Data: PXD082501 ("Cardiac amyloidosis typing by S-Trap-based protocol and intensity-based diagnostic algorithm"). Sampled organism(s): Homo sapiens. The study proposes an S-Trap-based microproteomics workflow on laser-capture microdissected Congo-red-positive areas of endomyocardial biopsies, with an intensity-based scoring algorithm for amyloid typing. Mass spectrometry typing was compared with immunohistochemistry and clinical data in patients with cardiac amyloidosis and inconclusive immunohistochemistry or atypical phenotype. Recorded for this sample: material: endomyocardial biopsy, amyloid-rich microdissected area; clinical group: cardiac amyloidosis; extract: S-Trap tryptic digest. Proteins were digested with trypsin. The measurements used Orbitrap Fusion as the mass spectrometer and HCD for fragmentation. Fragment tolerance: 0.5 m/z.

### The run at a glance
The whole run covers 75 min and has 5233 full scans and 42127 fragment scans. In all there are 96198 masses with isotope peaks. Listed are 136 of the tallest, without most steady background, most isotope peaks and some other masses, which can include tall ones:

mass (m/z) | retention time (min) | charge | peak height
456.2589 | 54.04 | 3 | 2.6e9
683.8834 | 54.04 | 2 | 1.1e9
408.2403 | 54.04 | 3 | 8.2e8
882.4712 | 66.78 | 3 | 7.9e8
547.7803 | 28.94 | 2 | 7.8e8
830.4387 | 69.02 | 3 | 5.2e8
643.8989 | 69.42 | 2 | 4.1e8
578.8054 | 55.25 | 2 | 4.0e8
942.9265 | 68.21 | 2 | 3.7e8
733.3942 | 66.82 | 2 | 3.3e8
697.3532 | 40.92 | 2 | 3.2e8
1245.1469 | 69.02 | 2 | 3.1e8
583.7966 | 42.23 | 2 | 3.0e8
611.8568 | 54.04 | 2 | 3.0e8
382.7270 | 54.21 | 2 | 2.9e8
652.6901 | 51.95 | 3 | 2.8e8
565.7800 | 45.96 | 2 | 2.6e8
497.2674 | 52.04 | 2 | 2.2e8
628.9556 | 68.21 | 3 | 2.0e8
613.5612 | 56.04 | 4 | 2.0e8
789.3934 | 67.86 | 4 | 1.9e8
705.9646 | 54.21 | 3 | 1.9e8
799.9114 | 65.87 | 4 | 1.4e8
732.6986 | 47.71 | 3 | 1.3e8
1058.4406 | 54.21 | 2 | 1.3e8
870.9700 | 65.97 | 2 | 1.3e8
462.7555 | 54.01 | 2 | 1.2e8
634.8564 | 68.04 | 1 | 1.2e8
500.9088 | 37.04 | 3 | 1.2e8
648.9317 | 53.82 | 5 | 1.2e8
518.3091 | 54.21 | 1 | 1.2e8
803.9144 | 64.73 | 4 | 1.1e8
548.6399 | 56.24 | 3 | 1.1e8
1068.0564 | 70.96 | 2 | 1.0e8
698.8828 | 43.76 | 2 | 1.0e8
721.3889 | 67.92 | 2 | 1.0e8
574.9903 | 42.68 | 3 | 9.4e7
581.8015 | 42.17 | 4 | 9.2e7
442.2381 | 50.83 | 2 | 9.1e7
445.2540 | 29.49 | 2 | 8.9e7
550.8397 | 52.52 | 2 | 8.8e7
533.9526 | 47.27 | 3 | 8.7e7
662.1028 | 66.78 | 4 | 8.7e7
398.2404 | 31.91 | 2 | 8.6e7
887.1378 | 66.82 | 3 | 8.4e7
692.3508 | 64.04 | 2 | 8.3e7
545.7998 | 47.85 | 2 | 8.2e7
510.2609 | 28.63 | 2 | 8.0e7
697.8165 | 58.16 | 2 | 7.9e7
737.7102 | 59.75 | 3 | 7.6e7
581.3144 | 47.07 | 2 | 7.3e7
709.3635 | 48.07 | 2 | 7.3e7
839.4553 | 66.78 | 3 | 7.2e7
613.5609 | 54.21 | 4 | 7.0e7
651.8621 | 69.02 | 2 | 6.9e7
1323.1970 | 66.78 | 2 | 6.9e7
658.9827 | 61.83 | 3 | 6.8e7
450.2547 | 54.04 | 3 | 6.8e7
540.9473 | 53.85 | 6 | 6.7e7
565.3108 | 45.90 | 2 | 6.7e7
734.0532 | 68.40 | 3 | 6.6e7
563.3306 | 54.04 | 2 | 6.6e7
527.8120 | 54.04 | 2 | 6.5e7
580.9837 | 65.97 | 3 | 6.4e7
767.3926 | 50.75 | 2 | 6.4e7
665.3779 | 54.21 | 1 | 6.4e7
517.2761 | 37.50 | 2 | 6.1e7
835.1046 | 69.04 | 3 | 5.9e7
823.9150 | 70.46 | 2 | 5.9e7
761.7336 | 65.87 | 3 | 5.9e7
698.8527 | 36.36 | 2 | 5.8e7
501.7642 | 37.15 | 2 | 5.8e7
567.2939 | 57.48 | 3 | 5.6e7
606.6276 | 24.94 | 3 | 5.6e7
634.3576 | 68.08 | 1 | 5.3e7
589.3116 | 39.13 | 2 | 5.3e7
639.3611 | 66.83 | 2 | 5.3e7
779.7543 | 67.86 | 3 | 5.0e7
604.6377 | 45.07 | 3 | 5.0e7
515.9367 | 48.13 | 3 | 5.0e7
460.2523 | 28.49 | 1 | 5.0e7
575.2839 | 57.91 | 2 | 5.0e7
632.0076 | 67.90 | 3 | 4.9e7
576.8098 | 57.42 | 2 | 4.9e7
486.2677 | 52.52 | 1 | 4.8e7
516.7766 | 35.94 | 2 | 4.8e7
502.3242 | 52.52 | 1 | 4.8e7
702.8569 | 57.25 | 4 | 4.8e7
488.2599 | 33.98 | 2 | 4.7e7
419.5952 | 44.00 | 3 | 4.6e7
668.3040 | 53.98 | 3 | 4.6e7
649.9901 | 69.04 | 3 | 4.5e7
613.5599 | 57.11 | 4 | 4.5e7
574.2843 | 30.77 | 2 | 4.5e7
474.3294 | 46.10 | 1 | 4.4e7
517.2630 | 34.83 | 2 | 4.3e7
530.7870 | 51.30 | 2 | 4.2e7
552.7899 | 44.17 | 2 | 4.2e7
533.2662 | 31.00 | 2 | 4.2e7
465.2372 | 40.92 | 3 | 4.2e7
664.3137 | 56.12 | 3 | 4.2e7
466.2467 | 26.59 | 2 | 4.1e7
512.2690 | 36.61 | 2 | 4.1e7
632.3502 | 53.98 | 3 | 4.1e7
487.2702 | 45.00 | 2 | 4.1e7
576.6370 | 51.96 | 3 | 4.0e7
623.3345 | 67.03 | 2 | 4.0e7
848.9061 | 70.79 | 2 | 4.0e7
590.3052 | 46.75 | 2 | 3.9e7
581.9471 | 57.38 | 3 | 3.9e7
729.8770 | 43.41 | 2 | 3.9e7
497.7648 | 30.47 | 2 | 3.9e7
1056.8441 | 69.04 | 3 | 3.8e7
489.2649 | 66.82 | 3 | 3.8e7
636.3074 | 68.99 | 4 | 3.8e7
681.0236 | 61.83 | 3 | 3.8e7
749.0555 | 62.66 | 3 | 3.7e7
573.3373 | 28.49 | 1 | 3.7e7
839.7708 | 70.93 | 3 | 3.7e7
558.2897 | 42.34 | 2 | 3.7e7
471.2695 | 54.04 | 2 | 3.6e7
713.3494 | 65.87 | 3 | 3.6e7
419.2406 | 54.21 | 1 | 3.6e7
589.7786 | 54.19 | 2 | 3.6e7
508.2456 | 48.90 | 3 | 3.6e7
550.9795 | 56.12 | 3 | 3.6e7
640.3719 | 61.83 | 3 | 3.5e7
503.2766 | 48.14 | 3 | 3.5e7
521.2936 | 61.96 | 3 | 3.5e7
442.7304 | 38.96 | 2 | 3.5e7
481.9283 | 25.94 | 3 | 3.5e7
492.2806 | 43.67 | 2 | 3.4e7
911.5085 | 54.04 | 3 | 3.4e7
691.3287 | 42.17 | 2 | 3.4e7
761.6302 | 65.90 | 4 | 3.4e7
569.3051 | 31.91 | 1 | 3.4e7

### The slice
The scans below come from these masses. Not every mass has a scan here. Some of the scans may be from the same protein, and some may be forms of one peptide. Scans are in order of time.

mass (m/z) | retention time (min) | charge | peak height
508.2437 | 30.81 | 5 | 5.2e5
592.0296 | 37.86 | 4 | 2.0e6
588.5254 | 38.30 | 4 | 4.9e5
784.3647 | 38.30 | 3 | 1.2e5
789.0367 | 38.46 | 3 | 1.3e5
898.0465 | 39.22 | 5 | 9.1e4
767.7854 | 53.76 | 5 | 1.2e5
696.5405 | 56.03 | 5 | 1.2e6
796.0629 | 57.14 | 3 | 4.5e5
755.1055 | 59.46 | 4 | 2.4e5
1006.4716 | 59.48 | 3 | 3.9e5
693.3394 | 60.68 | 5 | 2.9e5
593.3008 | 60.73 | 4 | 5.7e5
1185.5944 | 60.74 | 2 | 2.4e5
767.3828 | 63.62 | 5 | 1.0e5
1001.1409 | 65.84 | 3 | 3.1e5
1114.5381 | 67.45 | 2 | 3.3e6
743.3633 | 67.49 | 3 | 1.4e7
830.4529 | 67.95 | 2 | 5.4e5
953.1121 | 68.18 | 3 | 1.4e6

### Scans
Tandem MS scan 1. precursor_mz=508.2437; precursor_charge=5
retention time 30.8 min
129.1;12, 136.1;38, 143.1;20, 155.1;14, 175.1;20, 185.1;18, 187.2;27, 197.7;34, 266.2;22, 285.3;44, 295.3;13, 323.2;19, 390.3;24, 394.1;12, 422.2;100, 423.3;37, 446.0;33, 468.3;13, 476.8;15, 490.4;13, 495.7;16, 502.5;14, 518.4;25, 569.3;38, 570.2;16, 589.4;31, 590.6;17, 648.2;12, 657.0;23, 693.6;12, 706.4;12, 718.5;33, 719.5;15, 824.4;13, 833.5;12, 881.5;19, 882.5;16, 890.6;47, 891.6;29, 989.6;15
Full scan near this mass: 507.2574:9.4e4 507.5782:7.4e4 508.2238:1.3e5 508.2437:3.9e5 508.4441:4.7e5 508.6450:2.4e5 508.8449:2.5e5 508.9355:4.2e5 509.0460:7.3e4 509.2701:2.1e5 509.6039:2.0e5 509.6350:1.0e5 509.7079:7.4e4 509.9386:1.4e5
Putative peptide: HQGVM[+15.9949]VGMGQK[+14.0157]DSYVGDEAQSKR (about even) / HQGVM[+15.9949]VGMGQKD[+14.0157]SYVGDEAQSKR (less likely) / HQGVMVGM[+15.9949]GQK[+14.0157]DSYVGDEAQSKR (less likely)
Too few site-determining ions to place the modification firmly.
Protein: Actin, alpha cardiac muscle 1 (ACTC1, P68032) (or a close relative), if the peptide is right
Interpreted peaks (first sequence): 175.1 y1, 390.3 y3, 518.4 y4, 589.4 y5, 718.5 y6, 833.5 y7, 890.6 y8, 446.0 y8^2+, 989.6 y9, 706.4 y19^3+, 266.2 b2, 323.2 b3, 422.2 b4, 569.3 b5, 693.6 b13^2+, 824.4 b15^2+, 285.3 y2-H2O or b5^2+, 295.3 y5^2+ or a3, 136.1 Y immonium, 423.3 b4 iso1, 570.2 b5 iso1, 719.5 y6 iso1, 891.6 y8 iso1

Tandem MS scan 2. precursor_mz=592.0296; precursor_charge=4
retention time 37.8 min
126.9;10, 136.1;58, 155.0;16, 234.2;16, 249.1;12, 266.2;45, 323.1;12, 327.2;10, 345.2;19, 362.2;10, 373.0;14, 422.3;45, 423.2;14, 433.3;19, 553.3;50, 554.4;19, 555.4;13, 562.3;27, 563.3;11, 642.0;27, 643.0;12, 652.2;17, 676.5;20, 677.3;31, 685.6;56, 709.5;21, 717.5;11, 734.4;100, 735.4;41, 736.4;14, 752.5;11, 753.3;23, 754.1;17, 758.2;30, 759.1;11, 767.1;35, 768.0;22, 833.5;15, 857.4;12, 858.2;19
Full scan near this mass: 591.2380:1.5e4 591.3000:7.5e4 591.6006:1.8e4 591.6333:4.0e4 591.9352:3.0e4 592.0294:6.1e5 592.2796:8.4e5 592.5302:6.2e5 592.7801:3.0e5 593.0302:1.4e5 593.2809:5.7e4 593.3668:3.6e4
Putative peptide: unidentified

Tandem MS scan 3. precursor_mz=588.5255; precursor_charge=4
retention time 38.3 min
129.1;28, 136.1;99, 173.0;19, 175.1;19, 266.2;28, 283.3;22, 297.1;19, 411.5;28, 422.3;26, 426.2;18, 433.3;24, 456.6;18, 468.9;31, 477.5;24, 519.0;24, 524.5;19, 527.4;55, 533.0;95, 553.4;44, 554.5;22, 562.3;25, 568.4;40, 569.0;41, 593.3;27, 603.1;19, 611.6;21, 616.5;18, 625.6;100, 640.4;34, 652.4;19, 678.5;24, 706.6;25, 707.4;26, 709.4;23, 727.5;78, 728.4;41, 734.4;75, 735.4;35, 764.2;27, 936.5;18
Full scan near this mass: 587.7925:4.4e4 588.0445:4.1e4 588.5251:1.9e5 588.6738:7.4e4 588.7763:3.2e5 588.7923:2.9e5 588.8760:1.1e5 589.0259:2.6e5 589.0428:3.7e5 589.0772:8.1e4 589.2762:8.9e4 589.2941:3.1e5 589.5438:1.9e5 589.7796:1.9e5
Putative peptide: HQGVMVGMGQKDSYVGDEAQSK (almost certain)
Protein: Actin, alpha cardiac muscle 1 (ACTC1, P68032) (or a close relative)
Interpreted peaks: 433.3 y4, 562.3 y5, 734.4 y7, 266.2 b2, 422.3 b4, 553.4 b5, 652.4 b6, 709.4 b7, 678.5 b13^2+, 640.4 b18^3+, 129.1 y1-H2O, 568.4 b11-H2O^2+, 136.1 Y immonium, 735.4 y7 iso1

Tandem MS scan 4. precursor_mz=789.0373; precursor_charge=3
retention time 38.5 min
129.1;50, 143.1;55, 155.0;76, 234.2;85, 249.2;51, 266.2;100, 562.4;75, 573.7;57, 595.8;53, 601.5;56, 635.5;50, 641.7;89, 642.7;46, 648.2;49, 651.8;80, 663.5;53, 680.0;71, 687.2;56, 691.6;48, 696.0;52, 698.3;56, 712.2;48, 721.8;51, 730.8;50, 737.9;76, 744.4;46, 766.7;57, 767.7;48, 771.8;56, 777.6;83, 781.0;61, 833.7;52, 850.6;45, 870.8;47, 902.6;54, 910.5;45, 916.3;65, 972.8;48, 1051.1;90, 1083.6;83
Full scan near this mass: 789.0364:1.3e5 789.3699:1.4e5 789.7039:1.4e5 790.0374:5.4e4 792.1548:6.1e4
Putative peptide: no peptide assigned

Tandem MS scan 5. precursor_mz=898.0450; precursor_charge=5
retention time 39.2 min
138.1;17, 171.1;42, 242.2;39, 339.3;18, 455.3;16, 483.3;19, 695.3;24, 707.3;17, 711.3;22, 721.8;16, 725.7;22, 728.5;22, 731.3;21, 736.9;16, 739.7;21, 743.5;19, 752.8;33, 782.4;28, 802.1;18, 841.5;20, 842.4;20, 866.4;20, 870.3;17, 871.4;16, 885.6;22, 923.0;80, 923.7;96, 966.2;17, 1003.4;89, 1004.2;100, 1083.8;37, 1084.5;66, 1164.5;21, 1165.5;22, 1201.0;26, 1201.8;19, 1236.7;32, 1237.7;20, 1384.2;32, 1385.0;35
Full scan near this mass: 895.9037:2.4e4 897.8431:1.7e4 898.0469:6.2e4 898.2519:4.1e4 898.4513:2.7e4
Putative peptide: unknown

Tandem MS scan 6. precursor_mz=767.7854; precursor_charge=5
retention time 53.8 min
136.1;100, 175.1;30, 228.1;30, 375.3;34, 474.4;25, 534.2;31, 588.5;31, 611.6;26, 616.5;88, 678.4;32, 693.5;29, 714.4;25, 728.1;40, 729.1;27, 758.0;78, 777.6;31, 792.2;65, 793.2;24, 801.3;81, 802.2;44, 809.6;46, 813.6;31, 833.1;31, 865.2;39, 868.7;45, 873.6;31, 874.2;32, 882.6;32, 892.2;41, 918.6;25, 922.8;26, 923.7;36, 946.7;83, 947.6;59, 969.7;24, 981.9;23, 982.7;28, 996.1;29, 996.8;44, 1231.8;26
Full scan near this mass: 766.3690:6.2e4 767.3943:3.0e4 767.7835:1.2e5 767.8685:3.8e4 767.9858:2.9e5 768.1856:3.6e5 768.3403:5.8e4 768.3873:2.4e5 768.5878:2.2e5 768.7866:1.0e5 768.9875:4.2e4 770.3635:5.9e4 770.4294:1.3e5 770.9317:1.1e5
Putative peptide: unassigned

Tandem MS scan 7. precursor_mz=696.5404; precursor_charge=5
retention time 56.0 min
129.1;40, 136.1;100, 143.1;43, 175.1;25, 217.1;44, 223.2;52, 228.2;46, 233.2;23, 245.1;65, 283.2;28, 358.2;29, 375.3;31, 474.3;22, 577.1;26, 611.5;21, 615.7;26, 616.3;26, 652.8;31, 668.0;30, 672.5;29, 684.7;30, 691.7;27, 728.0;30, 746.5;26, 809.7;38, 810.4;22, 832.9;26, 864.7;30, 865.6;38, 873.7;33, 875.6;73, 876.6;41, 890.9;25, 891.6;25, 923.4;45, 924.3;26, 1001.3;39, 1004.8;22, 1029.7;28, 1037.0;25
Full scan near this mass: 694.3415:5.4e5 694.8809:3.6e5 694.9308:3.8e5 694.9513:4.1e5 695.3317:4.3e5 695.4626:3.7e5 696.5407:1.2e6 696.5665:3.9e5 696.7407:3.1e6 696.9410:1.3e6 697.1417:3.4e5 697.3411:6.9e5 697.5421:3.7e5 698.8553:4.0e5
Putative peptide: DELVK[+14.0157]FEPGQSYAGVVQYSHSQM[+15.9949]QEHVSLR (more likely than not)
Protein: Collagen alpha-1(VI) chain (COL6A1, P12109), if the peptide is right
Interpreted peaks: 175.1 y1, 375.3 y3, 474.3 y4, 611.5 y5, 684.7 y11^2+, 728.0 y12^2+, 873.7 y14^2+, 923.4 y15^2+, 1001.3 y17^2+, 668.0 y17^3+, 691.7 y18^3+, 245.1 b2, 358.2 b3, 746.5 b6, 875.6 b7, 217.1 a2, 615.7 y15^3+ or y10^2+, 809.7 y13^2+ or b15-NH3^2+, 1029.7 b9 or b27-H2O^3+, 136.1 Y immonium, 876.6 b7 iso1

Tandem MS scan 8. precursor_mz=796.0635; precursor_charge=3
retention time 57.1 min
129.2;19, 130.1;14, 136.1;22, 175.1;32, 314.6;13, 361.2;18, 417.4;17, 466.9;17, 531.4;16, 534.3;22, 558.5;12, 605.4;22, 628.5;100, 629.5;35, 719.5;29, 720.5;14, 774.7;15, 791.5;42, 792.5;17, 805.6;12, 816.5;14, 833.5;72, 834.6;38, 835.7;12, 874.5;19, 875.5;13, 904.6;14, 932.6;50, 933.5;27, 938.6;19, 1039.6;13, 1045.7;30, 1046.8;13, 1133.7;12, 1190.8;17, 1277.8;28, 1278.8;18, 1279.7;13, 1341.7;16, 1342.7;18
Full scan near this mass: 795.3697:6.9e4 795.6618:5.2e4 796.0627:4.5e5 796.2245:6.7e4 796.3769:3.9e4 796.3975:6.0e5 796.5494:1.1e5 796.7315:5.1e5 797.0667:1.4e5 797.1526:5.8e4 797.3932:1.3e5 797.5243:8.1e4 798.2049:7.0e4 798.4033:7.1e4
Putative peptide: unknown

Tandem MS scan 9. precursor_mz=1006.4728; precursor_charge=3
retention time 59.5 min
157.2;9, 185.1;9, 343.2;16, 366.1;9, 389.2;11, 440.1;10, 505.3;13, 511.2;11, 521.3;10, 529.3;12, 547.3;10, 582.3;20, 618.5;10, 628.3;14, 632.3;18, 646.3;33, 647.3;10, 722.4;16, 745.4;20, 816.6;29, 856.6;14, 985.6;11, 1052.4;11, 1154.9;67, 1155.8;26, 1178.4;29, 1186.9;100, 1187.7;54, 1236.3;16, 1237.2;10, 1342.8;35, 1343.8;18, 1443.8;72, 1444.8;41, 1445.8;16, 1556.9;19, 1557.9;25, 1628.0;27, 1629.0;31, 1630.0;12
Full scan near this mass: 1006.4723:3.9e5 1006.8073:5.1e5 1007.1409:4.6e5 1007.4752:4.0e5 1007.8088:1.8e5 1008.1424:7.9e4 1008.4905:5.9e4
Putative peptide: M[+15.9949]GPSSAVPGDSM[+15.9949]QLAITGGNEEGFFTTRK (highly likely)
Protein: Isoform C of Fibulin-1 (FBLN1, P23142-4)
Interpreted peaks: 505.3 y4, 856.6 y7, 985.6 y8, 1342.8 y12, 1443.8 y13, 1556.9 y14, 1628.0 y15, 1052.4 y19^2+, 1186.9 y22^2+, 1236.3 y23^2+, 389.2 b4, 547.3 b6, 646.3 b7, 529.3 b6-H2O, 628.3 b7-H2O, 722.4 y13^2+ or b15-H2O^2+, 647.3 b7 iso1, 1343.8 y12 iso1, 1444.8 y13 iso1, 1629.0 y15 iso1

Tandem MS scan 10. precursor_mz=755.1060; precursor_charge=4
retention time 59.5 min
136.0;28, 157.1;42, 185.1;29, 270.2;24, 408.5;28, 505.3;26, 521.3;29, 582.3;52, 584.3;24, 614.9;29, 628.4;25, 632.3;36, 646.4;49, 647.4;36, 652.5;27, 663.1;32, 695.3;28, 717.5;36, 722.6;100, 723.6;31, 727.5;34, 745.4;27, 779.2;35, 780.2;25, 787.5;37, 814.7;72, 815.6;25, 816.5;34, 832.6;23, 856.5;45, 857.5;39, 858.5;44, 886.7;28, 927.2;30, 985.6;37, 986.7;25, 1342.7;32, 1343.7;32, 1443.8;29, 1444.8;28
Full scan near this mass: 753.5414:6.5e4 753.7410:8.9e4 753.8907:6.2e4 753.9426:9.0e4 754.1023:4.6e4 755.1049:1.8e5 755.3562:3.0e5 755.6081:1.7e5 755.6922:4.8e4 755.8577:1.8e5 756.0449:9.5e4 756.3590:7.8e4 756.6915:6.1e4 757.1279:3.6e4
The same neutral mass as scan 9, at another charge and at about the same time. Shared peaks include scan 9's b7, y4, y7, y8, y12 and y13.
Putative peptide: M[+15.9949]GPSSAVPGDSM[+15.9949]QLAITGGNEEGFFTTRK (highly likely)
Protein: Isoform C of Fibulin-1 (FBLN1, P23142-4)
Interpreted peaks: 505.3 y4, 652.5 y5, 856.5 y7, 985.6 y8, 614.9 y10^2+, 1342.7 y12, 1443.8 y13, 779.2 y14^2+, 814.7 y15^2+, 646.4 b7, 628.4 b7-H2O, 886.7 b19-H2O^2+, 722.6 y13^2+ or b15-H2O^2+, 986.7 y8 iso1, 1343.7 y12 iso1, 1444.8 y13 iso1

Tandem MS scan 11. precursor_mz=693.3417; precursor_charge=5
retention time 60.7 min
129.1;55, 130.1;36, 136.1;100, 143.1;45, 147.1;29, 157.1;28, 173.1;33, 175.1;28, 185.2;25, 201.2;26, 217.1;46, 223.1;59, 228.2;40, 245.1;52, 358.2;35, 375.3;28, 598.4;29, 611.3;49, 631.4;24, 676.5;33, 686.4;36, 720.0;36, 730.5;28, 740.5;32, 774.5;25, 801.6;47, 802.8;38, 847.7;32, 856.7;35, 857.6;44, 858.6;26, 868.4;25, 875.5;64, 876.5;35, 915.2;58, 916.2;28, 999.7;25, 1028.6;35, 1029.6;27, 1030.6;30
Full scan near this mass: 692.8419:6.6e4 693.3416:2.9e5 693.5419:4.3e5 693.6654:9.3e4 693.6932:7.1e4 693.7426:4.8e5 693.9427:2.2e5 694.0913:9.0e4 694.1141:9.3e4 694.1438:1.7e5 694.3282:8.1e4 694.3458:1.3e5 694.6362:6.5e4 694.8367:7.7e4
Putative peptide: DELVK[+14.0157]FEPGQSYAGVVQYSHSQMQEHVSLR (more likely than not) / DELVKFE[+14.0157]PGQSYAGVVQYSHSQMQEHVSLR (less likely)
Too few site-determining ions to place the modification firmly.
Protein: Collagen alpha-1(VI) chain (COL6A1, P12109)
Interpreted peaks (first sequence): 175.1 y1, 375.3 y3, 611.3 y5, 740.5 y6, 868.4 y7, 999.7 y8, 676.5 y11^2+, 720.0 y12^2+, 801.6 y13^2+, 915.2 y15^2+, 1028.6 y18^2+, 686.4 y18^3+, 245.1 b2, 358.2 b3, 875.5 b7, 157.1 y1-H2O, 217.1 a2, 136.1 Y immonium, 876.5 b7 iso1

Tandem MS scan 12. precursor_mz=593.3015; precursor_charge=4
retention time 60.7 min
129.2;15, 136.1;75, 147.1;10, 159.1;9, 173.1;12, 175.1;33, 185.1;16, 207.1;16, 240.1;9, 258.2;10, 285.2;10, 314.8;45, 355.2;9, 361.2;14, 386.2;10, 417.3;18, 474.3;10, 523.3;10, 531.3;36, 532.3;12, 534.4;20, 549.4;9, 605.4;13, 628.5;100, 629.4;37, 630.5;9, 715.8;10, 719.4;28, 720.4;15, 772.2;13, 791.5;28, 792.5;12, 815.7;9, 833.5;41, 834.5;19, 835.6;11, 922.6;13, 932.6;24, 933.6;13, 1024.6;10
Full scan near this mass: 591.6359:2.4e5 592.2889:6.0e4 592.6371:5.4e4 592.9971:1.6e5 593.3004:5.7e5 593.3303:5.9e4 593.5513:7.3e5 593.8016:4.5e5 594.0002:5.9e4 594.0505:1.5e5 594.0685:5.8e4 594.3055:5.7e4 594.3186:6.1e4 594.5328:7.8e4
Putative peptide: unknown

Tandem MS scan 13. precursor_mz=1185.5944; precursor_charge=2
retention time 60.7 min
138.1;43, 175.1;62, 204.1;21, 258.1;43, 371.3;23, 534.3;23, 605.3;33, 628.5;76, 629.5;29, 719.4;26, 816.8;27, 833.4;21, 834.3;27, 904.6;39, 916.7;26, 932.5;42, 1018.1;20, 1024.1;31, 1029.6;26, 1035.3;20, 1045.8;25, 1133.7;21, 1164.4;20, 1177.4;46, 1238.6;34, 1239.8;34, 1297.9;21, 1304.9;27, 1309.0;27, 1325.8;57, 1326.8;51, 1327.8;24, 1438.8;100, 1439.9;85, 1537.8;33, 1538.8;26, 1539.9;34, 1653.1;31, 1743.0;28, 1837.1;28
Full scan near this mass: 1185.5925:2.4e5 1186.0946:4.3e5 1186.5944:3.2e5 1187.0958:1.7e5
Putative peptide: K[+14.0157]DLYANNVLSGGTTMYPGIADR (more likely than not) / KD[+14.0157]LYANNVLSGGTTMYPGIADR (less likely)
Too few site-determining ions to place the modification firmly.
Protein: Actin, alpha cardiac muscle 1 (ACTC1, P68032) (or a close relative)
Interpreted peaks (first sequence): 175.1 y1, 628.5 y6, 1238.6 y12, 1325.8 y13, 1438.8 y14, 1537.8 y15, 1837.1 y18, 258.1 b2, 371.3 b3, 534.3 b4, 605.3 b5, 719.4 b6, 833.4 b7, 932.5 b8, 1045.8 b9, 1743.0 b16, 904.6 a8 or y8-H2O, 1177.4 p-NH3^2+, 629.5 y6 iso1, 1326.8 y13 iso1, 1439.9 y14 iso1, 1538.8 y15 iso1

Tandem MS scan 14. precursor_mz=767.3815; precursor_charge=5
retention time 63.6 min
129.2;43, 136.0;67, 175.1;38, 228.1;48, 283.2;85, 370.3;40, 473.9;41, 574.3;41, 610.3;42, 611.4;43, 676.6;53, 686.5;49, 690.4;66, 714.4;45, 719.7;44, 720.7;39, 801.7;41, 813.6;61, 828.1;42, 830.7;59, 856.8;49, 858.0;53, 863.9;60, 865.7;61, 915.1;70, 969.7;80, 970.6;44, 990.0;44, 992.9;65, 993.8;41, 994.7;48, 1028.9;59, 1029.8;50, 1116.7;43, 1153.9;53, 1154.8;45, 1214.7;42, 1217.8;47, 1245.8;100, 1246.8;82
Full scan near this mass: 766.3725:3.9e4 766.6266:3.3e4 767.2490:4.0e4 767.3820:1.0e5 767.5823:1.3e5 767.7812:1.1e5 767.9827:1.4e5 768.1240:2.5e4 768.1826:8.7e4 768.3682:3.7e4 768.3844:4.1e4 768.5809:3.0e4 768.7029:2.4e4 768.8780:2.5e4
Putative peptide: LSRDELVK[+27.9949]FEPGQSYAGVVQYSHSQMQEHVSLR (highly likely)
Protein: Collagen alpha-1(VI) chain (COL6A1, P12109)
Interpreted peaks: 175.1 y1, 611.4 y5, 1214.7 y10, 801.7 y13^2+, 865.7 y14^2+, 1028.9 y18^2+, 1217.8 y21^2+, 714.4 b6, 813.6 b7, 969.7 b8, 1245.8 b10, 1116.7 b9 or b20^2+, 1153.9 y20^2+ or b30^3+, 136.0 Y immonium, 970.6 b8 iso1, 1246.8 b10 iso1

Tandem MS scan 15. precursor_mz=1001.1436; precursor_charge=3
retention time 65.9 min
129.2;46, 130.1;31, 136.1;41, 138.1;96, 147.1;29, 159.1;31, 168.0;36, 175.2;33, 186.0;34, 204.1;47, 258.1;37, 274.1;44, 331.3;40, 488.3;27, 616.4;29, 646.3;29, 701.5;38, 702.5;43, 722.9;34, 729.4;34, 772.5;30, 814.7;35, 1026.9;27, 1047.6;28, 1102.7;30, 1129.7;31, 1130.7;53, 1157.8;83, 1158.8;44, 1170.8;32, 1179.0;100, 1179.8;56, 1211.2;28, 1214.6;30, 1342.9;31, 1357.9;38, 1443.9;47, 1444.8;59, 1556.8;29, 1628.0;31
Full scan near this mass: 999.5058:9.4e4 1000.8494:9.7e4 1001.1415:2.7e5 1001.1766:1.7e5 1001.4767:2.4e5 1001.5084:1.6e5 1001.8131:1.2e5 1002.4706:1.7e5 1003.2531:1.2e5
Compared with scan 10, this peptide measures about 15.99 Da lighter. The peaks in common include that scan's b7, y12, y13 and y15^2+.
Putative peptide: M[+15.9949]GPSSAVPGDSMQLAITGGNEEGFFTTRK (highly likely)
Protein: Isoform C of Fibulin-1 (FBLN1, P23142-4)
Interpreted peaks: 147.1 y1, 1342.9 y12, 1443.9 y13, 1556.8 y14, 1628.0 y15, 814.7 y15^2+, 1179.0 y22^2+, 646.3 b7, 129.2 y1-H2O, 488.3 y4-NH3, 274.1 a3

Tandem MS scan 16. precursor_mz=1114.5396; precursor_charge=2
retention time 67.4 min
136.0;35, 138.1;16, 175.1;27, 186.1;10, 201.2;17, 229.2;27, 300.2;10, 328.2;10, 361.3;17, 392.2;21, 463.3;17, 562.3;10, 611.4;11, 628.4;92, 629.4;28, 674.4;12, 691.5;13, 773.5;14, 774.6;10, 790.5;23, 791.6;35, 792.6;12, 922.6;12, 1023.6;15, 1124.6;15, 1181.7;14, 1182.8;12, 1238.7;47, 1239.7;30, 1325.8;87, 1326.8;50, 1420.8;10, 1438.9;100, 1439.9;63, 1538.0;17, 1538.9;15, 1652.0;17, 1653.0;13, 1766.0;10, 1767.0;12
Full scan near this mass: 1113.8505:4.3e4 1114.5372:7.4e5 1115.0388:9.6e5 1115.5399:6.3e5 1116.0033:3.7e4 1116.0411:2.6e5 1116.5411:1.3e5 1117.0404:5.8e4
Putative peptide: DLYANNVLSGGTTMYPGIADR (almost certain)
Protein: Actin, alpha cardiac muscle 1 (ACTC1, P68032) (or a close relative)
Interpreted peaks: 175.1 y1, 361.3 y3, 628.4 y6, 791.6 y7, 922.6 y8, 1023.6 y9, 1124.6 y10, 1181.7 y11, 1238.7 y12, 1325.8 y13, 1438.9 y14, 1538.0 y15, 1652.0 y16, 1766.0 y17, 229.2 b2, 392.2 b3, 463.3 b4, 691.5 b6, 790.5 b7, 674.4 b6-NH3, 201.2 a2, 773.5 b7-NH3 or y7-H2O, 1420.8 b14-NH3 or y14-H2O, 136.0 Y immonium, 629.4 y6 iso1, 792.6 y7 iso1, 1182.8 y11 iso1, 1239.7 y12 iso1, 1326.8 y13 iso1, 1439.9 y14 iso1, 1538.9 y15 iso1, 1653.0 y16 iso1, 1767.0 y17 iso1

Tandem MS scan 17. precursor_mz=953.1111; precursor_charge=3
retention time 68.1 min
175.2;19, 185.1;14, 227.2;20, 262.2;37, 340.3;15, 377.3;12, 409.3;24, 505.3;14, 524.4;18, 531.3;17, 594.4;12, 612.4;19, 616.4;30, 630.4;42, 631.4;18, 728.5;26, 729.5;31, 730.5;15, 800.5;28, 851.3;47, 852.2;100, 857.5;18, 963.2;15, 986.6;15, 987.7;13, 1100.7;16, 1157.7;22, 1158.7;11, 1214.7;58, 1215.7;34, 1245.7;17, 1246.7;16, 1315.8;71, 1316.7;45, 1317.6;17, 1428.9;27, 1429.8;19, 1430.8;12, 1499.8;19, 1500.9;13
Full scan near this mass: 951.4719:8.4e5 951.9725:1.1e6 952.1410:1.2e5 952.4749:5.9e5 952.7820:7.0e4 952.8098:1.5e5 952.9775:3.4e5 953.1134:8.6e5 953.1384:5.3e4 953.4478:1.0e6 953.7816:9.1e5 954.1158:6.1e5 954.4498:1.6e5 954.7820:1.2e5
Putative peptide: MGPSSAVPGDSMQLAITGGNEEGFFTTR (almost certain)
Protein: Isoform C of Fibulin-1 (FBLN1, P23142-4)
Interpreted peaks: 175.2 y1, 377.3 y3, 524.4 y4, 728.5 y6, 857.5 y7, 986.6 y8, 1100.7 y9, 1157.7 y10, 1214.7 y11, 1315.8 y12, 1428.9 y13, 1499.8 y14, 531.3 b6, 630.4 b7, 1245.7 b13, 851.3 b18^2+, 612.4 b7-H2O, 631.4 b7 iso1, 1158.7 y10 iso1, 1215.7 y11 iso1, 1246.7 b13 iso1, 1316.7 y12 iso1, 1500.9 y14 iso1

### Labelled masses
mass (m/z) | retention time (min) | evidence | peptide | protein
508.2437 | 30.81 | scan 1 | HQGVM[+15.9949]VGMGQK[+14.0157]DSYVGDEAQSKR (uncertain) | ACTC1 (or a close relative), if the peptide is right
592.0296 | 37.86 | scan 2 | not assigned | -
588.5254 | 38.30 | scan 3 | HQGVMVGMGQKDSYVGDEAQSK | ACTC1 (or a close relative)
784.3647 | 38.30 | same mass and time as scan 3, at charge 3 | HQGVMVGMGQKDSYVGDEAQSK | ACTC1 (or a close relative)
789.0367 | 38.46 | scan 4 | not assigned | -
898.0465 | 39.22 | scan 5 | not assigned | -
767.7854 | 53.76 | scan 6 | not assigned | -
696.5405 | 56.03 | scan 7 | DELVK[+14.0157]FEPGQSYAGVVQYSHSQM[+15.9949]QEHVSLR (uncertain) | COL6A1, if the peptide is right
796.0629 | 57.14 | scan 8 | not assigned | -
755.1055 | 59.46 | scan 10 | M[+15.9949]GPSSAVPGDSM[+15.9949]QLAITGGNEEGFFTTRK | FBLN1
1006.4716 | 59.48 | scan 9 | M[+15.9949]GPSSAVPGDSM[+15.9949]QLAITGGNEEGFFTTRK | FBLN1
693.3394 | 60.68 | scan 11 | DELVK[+14.0157]FEPGQSYAGVVQYSHSQMQEHVSLR (site uncertain) | COL6A1
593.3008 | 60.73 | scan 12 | not assigned | -
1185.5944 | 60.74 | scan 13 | K[+14.0157]DLYANNVLSGGTTMYPGIADR (site uncertain) | ACTC1 (or a close relative)
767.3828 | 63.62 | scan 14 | LSRDELVK[+27.9949]FEPGQSYAGVVQYSHSQMQEHVSLR | COL6A1
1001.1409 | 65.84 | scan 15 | M[+15.9949]GPSSAVPGDSMQLAITGGNEEGFFTTRK | FBLN1
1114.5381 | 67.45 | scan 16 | DLYANNVLSGGTTMYPGIADR | ACTC1 (or a close relative)
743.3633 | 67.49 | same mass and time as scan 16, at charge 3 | DLYANNVLSGGTTMYPGIADR | ACTC1 (or a close relative)
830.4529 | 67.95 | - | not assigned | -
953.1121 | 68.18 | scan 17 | MGPSSAVPGDSMQLAITGGNEEGFFTTR | FBLN1

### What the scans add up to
- Scans 3, 13 and 16: 3 peptides of Actin, alpha cardiac muscle 1 (ACTC1, P68032). These scans cover residues 42-63 and 293-314 of its 377 residues. Each could also come from a close relative. Scan 1 may belong here too.
- Scans 9, 10, 15 and 17: 2 peptides of Isoform C of Fibulin-1 (FBLN1, P23142-4). These scans cover residues 606-634 of its 683 residues.
- Scans 11 and 14: 2 peptides of Collagen alpha-1(VI) chain (COL6A1, P12109). These scans cover residues 645-677 of its 1028 residues. Scan 7 may belong here too.